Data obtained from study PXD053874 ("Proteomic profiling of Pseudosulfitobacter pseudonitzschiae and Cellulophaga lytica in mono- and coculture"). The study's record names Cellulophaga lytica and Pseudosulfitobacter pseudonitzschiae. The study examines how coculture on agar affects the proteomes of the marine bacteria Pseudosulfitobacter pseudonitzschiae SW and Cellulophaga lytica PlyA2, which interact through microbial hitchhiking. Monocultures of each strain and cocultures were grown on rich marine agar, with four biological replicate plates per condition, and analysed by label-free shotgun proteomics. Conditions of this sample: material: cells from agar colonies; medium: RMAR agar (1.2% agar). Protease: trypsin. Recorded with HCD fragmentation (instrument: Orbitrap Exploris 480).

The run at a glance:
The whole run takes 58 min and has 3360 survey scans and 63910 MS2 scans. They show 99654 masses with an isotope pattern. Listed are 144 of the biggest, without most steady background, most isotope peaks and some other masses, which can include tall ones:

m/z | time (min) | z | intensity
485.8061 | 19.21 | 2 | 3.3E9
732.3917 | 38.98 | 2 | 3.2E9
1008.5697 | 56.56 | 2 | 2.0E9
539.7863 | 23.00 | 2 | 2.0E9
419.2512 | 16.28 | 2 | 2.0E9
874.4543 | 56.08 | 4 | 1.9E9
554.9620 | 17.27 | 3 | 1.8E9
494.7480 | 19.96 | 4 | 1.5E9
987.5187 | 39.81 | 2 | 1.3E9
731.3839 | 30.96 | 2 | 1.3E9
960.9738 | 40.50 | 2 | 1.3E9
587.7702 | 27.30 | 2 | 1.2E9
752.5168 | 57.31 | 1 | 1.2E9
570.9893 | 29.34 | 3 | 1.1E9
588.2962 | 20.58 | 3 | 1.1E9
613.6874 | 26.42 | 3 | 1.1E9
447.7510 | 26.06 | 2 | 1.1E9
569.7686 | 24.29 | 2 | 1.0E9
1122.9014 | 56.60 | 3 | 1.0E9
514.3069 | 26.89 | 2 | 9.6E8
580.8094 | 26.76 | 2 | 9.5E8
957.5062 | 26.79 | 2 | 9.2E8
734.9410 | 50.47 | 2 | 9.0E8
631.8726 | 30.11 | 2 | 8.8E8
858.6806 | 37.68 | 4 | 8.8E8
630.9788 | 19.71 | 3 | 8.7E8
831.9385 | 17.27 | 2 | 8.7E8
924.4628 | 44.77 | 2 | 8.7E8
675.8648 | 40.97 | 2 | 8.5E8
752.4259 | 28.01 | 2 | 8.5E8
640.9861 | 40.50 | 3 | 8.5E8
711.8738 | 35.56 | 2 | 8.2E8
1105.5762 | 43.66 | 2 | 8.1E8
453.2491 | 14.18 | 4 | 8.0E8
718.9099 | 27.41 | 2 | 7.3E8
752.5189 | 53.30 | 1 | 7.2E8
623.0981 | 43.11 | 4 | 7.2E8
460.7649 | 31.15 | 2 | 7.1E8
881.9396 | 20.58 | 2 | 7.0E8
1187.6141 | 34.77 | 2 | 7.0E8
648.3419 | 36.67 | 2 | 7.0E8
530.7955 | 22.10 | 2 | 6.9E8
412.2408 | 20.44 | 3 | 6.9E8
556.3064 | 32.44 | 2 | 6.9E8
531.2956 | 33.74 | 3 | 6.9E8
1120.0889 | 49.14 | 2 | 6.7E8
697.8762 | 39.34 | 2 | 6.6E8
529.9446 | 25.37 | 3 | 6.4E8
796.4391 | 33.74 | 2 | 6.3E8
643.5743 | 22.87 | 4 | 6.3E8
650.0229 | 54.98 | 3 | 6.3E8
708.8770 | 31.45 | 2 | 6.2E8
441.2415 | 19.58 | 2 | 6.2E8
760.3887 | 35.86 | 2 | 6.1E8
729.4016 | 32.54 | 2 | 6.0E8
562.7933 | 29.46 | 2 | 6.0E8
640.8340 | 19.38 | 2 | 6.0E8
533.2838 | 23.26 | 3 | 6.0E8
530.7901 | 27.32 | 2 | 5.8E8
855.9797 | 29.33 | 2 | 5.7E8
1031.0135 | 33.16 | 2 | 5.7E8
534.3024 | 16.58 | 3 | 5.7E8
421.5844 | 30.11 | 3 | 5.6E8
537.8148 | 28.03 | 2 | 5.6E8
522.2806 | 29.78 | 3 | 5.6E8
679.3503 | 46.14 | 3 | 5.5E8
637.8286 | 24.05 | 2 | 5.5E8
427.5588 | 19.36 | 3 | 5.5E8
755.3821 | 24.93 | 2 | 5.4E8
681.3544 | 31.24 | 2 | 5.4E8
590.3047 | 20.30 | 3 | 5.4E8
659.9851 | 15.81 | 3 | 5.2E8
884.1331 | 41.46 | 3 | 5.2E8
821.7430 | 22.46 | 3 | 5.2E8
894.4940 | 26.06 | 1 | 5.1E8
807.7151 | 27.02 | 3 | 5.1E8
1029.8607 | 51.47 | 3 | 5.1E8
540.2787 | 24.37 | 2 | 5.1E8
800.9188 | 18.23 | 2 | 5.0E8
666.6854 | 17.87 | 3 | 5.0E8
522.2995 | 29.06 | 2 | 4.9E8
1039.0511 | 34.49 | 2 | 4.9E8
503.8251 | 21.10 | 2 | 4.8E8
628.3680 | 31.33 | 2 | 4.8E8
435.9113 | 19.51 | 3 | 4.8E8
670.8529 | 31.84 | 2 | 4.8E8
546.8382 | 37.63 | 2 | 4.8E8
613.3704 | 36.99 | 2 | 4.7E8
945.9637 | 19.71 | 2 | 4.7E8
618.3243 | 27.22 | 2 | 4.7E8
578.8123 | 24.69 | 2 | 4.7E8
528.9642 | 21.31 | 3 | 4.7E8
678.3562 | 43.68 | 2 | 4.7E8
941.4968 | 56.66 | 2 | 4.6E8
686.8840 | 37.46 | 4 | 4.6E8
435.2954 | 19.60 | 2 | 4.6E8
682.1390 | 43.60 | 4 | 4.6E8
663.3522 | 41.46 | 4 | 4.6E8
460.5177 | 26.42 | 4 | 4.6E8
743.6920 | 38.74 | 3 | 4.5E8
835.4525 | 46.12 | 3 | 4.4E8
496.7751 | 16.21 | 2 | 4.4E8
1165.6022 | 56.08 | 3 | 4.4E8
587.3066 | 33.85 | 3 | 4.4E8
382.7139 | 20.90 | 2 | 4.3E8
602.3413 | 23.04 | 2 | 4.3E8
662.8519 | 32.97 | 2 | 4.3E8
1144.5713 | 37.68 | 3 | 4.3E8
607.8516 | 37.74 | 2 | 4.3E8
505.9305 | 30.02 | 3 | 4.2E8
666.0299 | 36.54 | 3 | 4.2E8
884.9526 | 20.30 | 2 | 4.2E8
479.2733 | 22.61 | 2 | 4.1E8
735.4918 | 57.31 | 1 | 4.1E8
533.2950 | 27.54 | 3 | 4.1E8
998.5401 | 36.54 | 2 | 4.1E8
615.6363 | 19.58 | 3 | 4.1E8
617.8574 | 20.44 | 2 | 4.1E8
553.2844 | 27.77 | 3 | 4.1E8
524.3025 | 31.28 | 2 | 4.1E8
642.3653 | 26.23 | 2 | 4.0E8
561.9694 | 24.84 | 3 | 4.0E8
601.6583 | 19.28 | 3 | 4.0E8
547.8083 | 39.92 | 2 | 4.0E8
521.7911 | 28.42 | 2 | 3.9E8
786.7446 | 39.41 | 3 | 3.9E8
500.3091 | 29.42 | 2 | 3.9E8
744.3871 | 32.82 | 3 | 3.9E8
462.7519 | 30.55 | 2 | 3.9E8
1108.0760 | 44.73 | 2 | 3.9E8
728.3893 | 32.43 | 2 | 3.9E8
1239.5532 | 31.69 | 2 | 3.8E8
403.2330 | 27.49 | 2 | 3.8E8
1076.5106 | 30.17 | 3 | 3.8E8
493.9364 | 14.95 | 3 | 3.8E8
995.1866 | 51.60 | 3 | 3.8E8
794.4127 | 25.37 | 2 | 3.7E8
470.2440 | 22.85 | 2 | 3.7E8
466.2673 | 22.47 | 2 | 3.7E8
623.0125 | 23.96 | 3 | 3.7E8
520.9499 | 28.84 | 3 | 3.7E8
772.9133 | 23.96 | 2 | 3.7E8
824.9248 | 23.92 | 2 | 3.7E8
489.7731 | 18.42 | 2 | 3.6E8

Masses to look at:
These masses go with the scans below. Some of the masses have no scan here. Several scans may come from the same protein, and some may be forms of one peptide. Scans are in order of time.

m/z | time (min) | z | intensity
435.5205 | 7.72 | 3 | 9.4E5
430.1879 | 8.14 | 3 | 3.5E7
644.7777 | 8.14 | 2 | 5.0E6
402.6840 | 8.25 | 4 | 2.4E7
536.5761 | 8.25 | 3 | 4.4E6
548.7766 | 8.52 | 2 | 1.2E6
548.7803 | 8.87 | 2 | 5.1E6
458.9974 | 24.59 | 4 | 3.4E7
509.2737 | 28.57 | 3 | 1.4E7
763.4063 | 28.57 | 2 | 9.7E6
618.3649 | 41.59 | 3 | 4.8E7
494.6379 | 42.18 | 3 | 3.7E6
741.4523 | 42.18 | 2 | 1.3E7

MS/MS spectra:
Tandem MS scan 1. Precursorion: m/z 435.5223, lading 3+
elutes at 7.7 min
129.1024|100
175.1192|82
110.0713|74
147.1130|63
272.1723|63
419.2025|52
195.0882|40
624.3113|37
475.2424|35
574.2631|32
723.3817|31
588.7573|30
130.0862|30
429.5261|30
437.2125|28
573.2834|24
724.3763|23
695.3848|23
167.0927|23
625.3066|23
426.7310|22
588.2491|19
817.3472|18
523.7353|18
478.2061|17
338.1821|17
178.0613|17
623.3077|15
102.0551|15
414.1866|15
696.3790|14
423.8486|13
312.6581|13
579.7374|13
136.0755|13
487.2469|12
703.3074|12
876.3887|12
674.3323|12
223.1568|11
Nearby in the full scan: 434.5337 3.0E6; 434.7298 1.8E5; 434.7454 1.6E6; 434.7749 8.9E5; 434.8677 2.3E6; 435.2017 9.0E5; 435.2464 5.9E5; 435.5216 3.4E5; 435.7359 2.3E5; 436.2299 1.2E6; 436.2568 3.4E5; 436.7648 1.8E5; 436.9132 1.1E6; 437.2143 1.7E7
Fragment matches: 110.0713 (immonium H); 136.0755 (immonium Y); 167.0927 (a2); 175.1192 (y1); 195.0882 (b2); 338.1821 (y2); 414.1866 (p-CH4SO^3); 475.2424 (y3); 674.3323 (y5); 876.3887 (y7)
Candidate: GHSM(ox)SDAQHYR
Posterior probability: 99%

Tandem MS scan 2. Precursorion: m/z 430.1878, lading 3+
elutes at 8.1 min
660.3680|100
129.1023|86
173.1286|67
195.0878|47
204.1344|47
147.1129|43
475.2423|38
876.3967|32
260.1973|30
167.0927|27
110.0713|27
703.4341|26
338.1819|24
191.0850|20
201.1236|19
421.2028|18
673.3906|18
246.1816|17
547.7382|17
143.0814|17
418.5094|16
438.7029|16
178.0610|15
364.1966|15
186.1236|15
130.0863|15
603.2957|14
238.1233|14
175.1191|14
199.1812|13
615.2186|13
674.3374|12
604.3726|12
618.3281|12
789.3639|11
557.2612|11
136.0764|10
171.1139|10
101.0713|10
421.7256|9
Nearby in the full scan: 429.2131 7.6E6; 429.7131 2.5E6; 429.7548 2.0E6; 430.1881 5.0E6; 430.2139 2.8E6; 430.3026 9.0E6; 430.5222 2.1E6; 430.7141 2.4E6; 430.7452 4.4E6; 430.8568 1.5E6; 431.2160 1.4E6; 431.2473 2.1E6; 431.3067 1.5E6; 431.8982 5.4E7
Relative to scan 1, the neutral mass is about 16.00 Da lighter. The peaks in common include that scan's b2, y1, y2, y3, y5 and y7.
Fragment matches: 101.0713 (immonium Q); 110.0713 (immonium H); 136.0764 (immonium Y); 167.0927 (a2); 175.1191 (y1); 195.0878 (b2); 238.1233 (y3^2); 338.1819 (y2); 438.7029 (y7^2); 475.2423 (y3); 547.7382 (y9^2); 603.2957 (y4); 615.2186 (b6); 674.3374 (y5); 789.3639 (y6); 876.3967 (y7)
Candidate: GHSMSDAQHYR
Posterior probability: 99%

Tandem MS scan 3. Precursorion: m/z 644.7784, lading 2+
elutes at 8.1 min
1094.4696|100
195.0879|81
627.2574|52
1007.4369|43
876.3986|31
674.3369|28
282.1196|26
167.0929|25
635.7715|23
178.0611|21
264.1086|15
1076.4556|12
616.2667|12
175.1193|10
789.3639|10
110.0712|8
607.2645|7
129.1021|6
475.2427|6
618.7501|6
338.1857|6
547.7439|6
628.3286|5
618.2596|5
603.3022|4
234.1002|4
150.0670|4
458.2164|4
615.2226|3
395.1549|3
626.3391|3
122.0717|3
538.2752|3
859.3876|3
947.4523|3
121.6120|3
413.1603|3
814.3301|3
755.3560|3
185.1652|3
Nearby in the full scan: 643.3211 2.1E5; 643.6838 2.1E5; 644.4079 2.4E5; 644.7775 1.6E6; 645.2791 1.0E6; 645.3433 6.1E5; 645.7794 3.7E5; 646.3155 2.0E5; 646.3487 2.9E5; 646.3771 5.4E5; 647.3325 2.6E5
The same neutral mass as scan 2, in a different charge state and at about the same time. Recurring here: scan 2's y1, y2, y3, y4, y5, y6, y7 and y9^2.
Fragment matches: 110.0712 (immonium H); 167.0929 (a2); 175.1193 (y1); 195.0879 (b2); 264.1086 (b3-H2O); 282.1196 (b3); 338.1857 (y2); 395.1549 (b4-H2O); 413.1603 (b4); 458.2164 (y3-NH3); 475.2427 (y3); 547.7439 (y9^2); 603.3022 (y4); 607.2645 (y10-H2O^2); 615.2226 (b6); 616.2667 (y10^2); 635.7715 (p-H2O^2); 674.3369 (y5); 789.3639 (y6); 876.3986 (y7); 1007.4369 (y8); 1076.4556 (y9-H2O); 1094.4696 (y9)
Candidate: GHSMSDAQHYR
Posterior probability: 99%

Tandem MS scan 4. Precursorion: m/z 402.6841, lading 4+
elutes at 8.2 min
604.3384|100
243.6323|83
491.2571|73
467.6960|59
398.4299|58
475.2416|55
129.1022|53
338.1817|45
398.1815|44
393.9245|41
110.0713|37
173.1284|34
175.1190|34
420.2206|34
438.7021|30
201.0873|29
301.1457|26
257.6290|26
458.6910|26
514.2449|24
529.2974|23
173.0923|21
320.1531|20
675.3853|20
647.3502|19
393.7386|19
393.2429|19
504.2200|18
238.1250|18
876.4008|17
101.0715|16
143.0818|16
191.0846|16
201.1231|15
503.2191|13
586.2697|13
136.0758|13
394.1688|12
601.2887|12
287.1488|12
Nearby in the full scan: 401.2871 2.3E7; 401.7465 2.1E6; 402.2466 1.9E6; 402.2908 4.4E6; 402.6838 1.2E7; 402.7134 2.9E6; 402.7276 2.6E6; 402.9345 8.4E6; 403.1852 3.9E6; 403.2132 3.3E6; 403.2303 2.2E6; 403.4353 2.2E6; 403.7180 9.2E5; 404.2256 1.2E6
Relative to scan 3, the neutral mass is about 319.17 Da heavier. Shared peaks include scan 3's y1, y2, y3 and y7. Moved by the same mass: scan 3's b2 to 514.2449 (b4 here), b3 to 601.2887 (b5 here).
Fragment matches: 101.0715 (immonium Q); 110.0713 (immonium H); 136.0758 (immonium Y); 175.1190 (y1); 238.1250 (y3^2); 257.6290 (b4^2); 301.1457 (b5^2); 338.1817 (y2); 398.1815 (p-H2O^4); 398.4299 (p-NH3^4); 438.7021 (y7^2); 458.6910 (b8-H2O^2); 467.6960 (b8^2); 475.2416 (y3); 503.2191 (b9^2); 504.2200 (y8^2); 514.2449 (b4); 586.2697 (y4-NH3); 601.2887 (b5); 876.4008 (y7)
Candidate: YRGHSMSDAQHYR
Posterior probability: 99%

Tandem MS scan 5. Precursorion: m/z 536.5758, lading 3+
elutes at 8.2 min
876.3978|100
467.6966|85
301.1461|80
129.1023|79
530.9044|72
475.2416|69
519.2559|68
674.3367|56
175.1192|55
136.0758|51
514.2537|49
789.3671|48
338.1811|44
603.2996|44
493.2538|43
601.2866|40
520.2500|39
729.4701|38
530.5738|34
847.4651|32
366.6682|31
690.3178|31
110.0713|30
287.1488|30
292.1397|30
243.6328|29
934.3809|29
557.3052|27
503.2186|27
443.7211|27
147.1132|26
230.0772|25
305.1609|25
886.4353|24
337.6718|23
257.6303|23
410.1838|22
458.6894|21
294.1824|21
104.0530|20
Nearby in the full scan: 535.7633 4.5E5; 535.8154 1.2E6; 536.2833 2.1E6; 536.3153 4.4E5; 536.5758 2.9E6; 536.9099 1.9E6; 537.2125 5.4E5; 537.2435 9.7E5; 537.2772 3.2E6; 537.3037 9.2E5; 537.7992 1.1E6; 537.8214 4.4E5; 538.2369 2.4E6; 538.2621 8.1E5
Same neutral mass as scan 4, at another charge and at about the same time. Recurring here: that scan's b5, b5^2, b8^2, b9^2, y1, y2, y3 and y7.
Fragment matches: 104.0530 (immonium M); 110.0713 (immonium H); 136.0758 (immonium Y); 175.1192 (y1); 257.6303 (b4^2); 292.1397 (b5-H2O^2); 301.1461 (b5^2); 337.6718 (y5^2); 338.1811 (y2); 366.6682 (b6^2); 410.1838 (b7^2); 458.6894 (b8-H2O^2); 467.6966 (b8^2); 475.2416 (y3); 503.2186 (b9^2); 514.2537 (b4); 530.5738 (p-H2O^3); 530.9044 (p-NH3^3); 601.2866 (b5); 603.2996 (y4); 674.3367 (y5); 789.3671 (y6); 876.3978 (y7); 934.3809 (b8)
Candidate: YRGHSMSDAQHYR
Posterior probability: 99%

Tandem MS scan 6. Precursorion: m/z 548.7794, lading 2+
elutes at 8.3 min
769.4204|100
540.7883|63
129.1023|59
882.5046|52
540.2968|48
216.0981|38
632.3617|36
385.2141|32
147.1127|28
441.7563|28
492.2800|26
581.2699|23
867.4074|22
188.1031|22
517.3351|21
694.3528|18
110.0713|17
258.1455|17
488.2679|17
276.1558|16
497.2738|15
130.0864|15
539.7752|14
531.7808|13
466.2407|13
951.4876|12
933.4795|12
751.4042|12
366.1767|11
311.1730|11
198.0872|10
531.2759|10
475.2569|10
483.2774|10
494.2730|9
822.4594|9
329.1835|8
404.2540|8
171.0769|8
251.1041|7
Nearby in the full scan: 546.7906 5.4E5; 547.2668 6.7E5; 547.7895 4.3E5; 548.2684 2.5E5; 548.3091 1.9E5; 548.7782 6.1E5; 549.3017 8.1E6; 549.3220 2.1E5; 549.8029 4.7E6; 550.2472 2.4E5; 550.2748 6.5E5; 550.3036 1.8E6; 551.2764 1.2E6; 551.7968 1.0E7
Fragment matches: 129.1023 (y1-H2O); 130.0864 (y1-NH3); 147.1127 (y1); 539.7752 (p-H2O^2); 867.4074 (y7)
Candidate: TKAEVEEYK
Posterior probability: 80%
Close rivals: TKAEVEYEK, probability 5%

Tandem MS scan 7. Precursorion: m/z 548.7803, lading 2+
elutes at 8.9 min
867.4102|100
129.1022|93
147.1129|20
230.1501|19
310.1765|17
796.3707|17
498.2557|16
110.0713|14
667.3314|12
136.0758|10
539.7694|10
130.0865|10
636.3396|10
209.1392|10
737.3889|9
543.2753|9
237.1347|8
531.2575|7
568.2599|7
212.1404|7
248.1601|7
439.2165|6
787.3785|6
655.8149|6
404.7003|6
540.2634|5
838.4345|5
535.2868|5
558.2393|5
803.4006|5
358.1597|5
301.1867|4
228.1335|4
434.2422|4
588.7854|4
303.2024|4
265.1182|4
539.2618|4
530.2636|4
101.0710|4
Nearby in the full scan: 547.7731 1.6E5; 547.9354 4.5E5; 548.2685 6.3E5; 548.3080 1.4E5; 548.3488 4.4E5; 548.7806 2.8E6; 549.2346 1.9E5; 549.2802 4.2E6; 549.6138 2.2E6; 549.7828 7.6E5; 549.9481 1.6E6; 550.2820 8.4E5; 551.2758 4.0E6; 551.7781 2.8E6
Fragment matches: 129.1022 (y1-H2O); 130.0865 (y1-NH3); 136.0758 (immonium Y); 147.1129 (y1); 212.1404 (b2-H2O); 230.1501 (b2); 301.1867 (b3); 310.1765 (y2); 358.1597 (internal-EVE); 439.2165 (y3); 498.2557 (y8^2); 539.7694 (p-H2O^2); 540.2634 (p-NH3^2); 568.2599 (y4); 667.3314 (y5); 787.3785 (b7); 796.3707 (y6); 867.4102 (y7)
Candidate: TKAEVEEYK
Posterior probability: 99%
Probable second peptide in the scan: HVVKGDGDTTTTMGVK, charge 3, m/z 549.28; its peaks: 237.1347 (b2); 303.2024 (y3); 434.2422 (y4); 535.2868 (y5); 636.3396 (y6); 737.3889 (y7); 838.4345 (y8)

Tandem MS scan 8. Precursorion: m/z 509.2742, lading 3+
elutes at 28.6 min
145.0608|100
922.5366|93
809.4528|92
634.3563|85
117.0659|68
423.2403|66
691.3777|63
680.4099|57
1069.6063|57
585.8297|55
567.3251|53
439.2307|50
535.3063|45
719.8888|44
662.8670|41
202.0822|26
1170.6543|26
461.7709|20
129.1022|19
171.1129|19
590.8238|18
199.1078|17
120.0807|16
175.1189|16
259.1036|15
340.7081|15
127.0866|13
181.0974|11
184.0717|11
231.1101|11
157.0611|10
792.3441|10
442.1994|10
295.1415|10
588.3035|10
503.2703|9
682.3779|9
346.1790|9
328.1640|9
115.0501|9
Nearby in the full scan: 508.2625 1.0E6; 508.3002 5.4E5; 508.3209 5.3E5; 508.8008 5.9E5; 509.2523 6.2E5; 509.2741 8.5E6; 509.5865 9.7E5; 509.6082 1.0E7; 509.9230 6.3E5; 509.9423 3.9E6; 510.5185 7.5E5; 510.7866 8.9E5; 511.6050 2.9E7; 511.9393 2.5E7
Fragment matches: 115.0501 (internal-GG); 117.0659 (a2); 120.0807 (immonium F); 145.0608 (b2); 171.1129 (internal-PT-CO); 175.1189 (y1); 181.0974 (internal-PT-H2O); 184.0717 (b3-H2O); 199.1078 (internal-PT); 202.0822 (b3); 231.1101 (a4); 259.1036 (b4); 328.1640 (internal-PTF-H2O); 340.7081 (y5^2); 346.1790 (internal-PTF); 439.2307 (y3); 461.7709 (y7^2); 503.2703 (p-H2O^3); 535.3063 (y8^2); 567.3251 (y4); 585.8297 (y9^2); 588.3035 (internal-PTFLE); 634.3563 (y10^2); 662.8670 (y11^2); 680.4099 (y5); 682.3779 (y12-H2O^2); 691.3777 (y12^2); 719.8888 (y13^2); 809.4528 (y6); 922.5366 (y7); 1069.6063 (y8); 1170.6543 (y9)
Candidate: SGGGPTFLEIKTYR
Posterior probability: 99%

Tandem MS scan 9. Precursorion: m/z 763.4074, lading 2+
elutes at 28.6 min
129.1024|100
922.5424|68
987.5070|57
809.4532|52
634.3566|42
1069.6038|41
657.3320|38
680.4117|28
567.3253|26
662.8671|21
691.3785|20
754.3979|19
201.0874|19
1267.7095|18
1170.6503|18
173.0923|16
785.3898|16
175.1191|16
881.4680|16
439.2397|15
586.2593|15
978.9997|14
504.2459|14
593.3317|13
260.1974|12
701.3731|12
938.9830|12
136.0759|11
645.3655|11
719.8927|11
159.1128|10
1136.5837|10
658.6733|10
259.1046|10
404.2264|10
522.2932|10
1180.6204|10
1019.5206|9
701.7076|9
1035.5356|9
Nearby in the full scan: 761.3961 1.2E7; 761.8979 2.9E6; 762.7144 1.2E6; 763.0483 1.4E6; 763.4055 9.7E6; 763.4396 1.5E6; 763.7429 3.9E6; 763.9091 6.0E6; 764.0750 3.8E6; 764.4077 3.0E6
The same neutral mass as scan 8, in a different charge state and at about the same time. Shared peaks include that scan's y6, y7, y8, y9, y10^2, y11^2, y12^2 and y13^2.
Fragment matches: 136.0759 (immonium Y); 175.1191 (y1); 259.1046 (b4); 567.3253 (y4); 586.2593 (b7-H2O); 634.3566 (y10^2); 662.8671 (y11^2); 680.4117 (y5); 691.3785 (y12^2); 719.8927 (y13^2); 754.3979 (p-H2O^2); 809.4532 (y6); 922.5424 (y7); 1069.6038 (y8); 1170.6503 (y9); 1267.7095 (y10)
Candidate: SGGGPTFLEIKTYR
Posterior probability: 99%

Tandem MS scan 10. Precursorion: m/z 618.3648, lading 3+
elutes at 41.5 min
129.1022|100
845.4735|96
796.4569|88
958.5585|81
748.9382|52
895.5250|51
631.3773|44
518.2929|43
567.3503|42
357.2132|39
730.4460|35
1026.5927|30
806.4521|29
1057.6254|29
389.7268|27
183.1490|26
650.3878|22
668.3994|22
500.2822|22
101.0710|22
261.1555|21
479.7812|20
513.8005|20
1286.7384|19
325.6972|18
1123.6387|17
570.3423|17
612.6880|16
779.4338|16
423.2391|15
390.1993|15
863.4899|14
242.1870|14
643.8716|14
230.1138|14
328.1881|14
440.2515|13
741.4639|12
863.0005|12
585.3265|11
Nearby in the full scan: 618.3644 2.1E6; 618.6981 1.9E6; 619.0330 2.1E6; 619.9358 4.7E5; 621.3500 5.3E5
Fragment matches: 101.0710 (immonium Q); 129.1022 (y1-H2O); 230.1138 (internal-TQ); 242.1870 (b2); 261.1555 (y2); 325.6972 (b6-H2O^2); 328.1881 (internal-VLD); 357.2132 (b3); 389.7268 (b7-H2O^2); 390.1993 (y3); 423.2391 (y7^2); 440.2515 (internal-PITQ); 479.7812 (y8^2); 500.2822 (y4-H2O); 518.2929 (y4); 567.3503 (b5); 612.6880 (p-NH3^3); 631.3773 (y5); 643.8716 (y11^2); 650.3878 (b6-H2O); 668.3994 (b6); 730.4460 (y6); 748.9382 (y13^2); 779.4338 (b7-NH3); 796.4569 (b7); 806.4521 (y14^2); 845.4735 (y7); 863.0005 (y15^2); 895.5250 (b8); 958.5585 (y8); 1057.6254 (y9); 1123.6387 (b10); 1286.7384 (y11)
Candidate: KIDPITQVLDVIKENK
Posterior probability: 99%

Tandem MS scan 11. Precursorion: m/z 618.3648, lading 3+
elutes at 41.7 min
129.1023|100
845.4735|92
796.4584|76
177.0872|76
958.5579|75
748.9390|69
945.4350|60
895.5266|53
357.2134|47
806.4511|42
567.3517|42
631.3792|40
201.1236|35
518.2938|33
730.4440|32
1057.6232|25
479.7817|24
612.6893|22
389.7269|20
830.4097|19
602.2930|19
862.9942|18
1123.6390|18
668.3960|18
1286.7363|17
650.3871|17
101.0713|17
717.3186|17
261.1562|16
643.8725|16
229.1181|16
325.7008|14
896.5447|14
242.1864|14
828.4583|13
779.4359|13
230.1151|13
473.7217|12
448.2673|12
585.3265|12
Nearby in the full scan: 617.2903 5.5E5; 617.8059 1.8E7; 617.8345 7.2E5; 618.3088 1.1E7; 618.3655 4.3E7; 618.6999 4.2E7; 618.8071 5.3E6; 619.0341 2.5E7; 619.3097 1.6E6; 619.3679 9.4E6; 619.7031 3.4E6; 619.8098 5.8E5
Same precursor as scan 10 and at about the same time. Shared peaks include that scan's y8, y8^2, y9, y11, y11^2, y13^2, y14^2 and y15^2.
Fragment matches: 101.0713 (immonium Q); 129.1023 (y1-H2O); 201.1236 (internal-ID-CO); 229.1181 (internal-ID); 230.1151 (internal-TQ); 242.1864 (b2); 261.1562 (y2); 325.7008 (b6-H2O^2); 357.2134 (b3); 389.7269 (b7-H2O^2); 448.2673 (b8^2); 479.7817 (y8^2); 518.2938 (y4); 567.3517 (b5); 612.6893 (p-NH3^3); 631.3792 (y5); 643.8725 (y11^2); 650.3871 (b6-H2O); 668.3960 (b6); 730.4440 (y6); 748.9390 (y13^2); 779.4359 (b7-NH3); 796.4584 (b7); 806.4511 (y14^2); 845.4735 (y7); 862.9942 (y15^2); 895.5266 (b8); 958.5579 (y8); 1057.6232 (y9); 1123.6390 (b10); 1286.7363 (y11)
Candidate: KIDPITQVLDVIKENK
Posterior probability: 99%

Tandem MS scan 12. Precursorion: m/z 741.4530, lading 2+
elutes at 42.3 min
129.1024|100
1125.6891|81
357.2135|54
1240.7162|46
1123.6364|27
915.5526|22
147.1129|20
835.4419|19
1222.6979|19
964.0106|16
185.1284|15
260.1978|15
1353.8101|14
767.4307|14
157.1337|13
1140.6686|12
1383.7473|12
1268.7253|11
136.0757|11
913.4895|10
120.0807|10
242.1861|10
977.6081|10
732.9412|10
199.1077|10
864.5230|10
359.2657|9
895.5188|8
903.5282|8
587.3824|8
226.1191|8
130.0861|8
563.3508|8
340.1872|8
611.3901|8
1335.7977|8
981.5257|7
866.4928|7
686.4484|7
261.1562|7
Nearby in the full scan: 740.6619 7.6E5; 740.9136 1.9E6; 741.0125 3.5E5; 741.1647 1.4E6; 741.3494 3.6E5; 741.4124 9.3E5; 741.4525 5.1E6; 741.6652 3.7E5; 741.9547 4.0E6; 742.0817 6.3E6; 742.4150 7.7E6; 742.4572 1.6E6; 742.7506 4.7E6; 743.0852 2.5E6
Against scan 10, the neutral mass is about 371.18 Da lighter. Recurring here: that scan's b2, b3, b8 and b10. Shifted by that mass: that scan's y4 to 147.1129 (y1 here), y5 to 260.1978 (y2 here), y6 to 359.2657 (y3 here), y8 to 587.3824 (y5 here), y9 to 686.4484 (y6 here).
Fragment matches: 129.1024 (y1-H2O); 130.0861 (y1-NH3); 147.1129 (y1); 242.1861 (b2); 260.1978 (y2); 340.1872 (b3-NH3); 357.2135 (b3); 359.2657 (y3); 563.3508 (y10^2); 587.3824 (y5); 686.4484 (y6); 732.9412 (p-NH3^2); 895.5188 (b8); 915.5526 (y8); 1123.6364 (b10); 1125.6891 (y10); 1222.6979 (b11); 1240.7162 (y11); 1335.7977 (b12); 1353.8101 (y12)
Candidate: KIDPITQVLDVIK
Posterior probability: 99%

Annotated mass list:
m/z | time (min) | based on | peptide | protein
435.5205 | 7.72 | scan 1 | GHSM(ox)SDAQHYR | pdhA
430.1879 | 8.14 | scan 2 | GHSMSDAQHYR | pdhA
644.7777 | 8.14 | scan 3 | GHSMSDAQHYR | pdhA
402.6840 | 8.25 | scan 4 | YRGHSMSDAQHYR | pdhA
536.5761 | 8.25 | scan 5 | YRGHSMSDAQHYR | pdhA
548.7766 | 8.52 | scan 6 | TKAEVEEYK (uncertain) | pdhA, if the peptide is right
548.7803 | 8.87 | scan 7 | TKAEVEEYK | pdhA
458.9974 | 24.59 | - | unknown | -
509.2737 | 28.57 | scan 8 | SGGGPTFLEIKTYR | pdhA
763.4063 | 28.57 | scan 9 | SGGGPTFLEIKTYR | pdhA
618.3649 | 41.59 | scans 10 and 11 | KIDPITQVLDVIKENK | pdhA
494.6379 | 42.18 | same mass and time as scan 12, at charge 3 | KIDPITQVLDVIK | pdhA
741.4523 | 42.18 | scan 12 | KIDPITQVLDVIK | pdhA

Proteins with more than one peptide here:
- Scans 1, 2, 3, 4, 5, 7, 8, 9, 10, 11 and 12: 6 peptides of Pyruvate dehydrogenase E1 component subunit alpha (pdhA, F0REB7). These scans cover residues 228-279 of its 332 residues. Scan 6 may belong here too.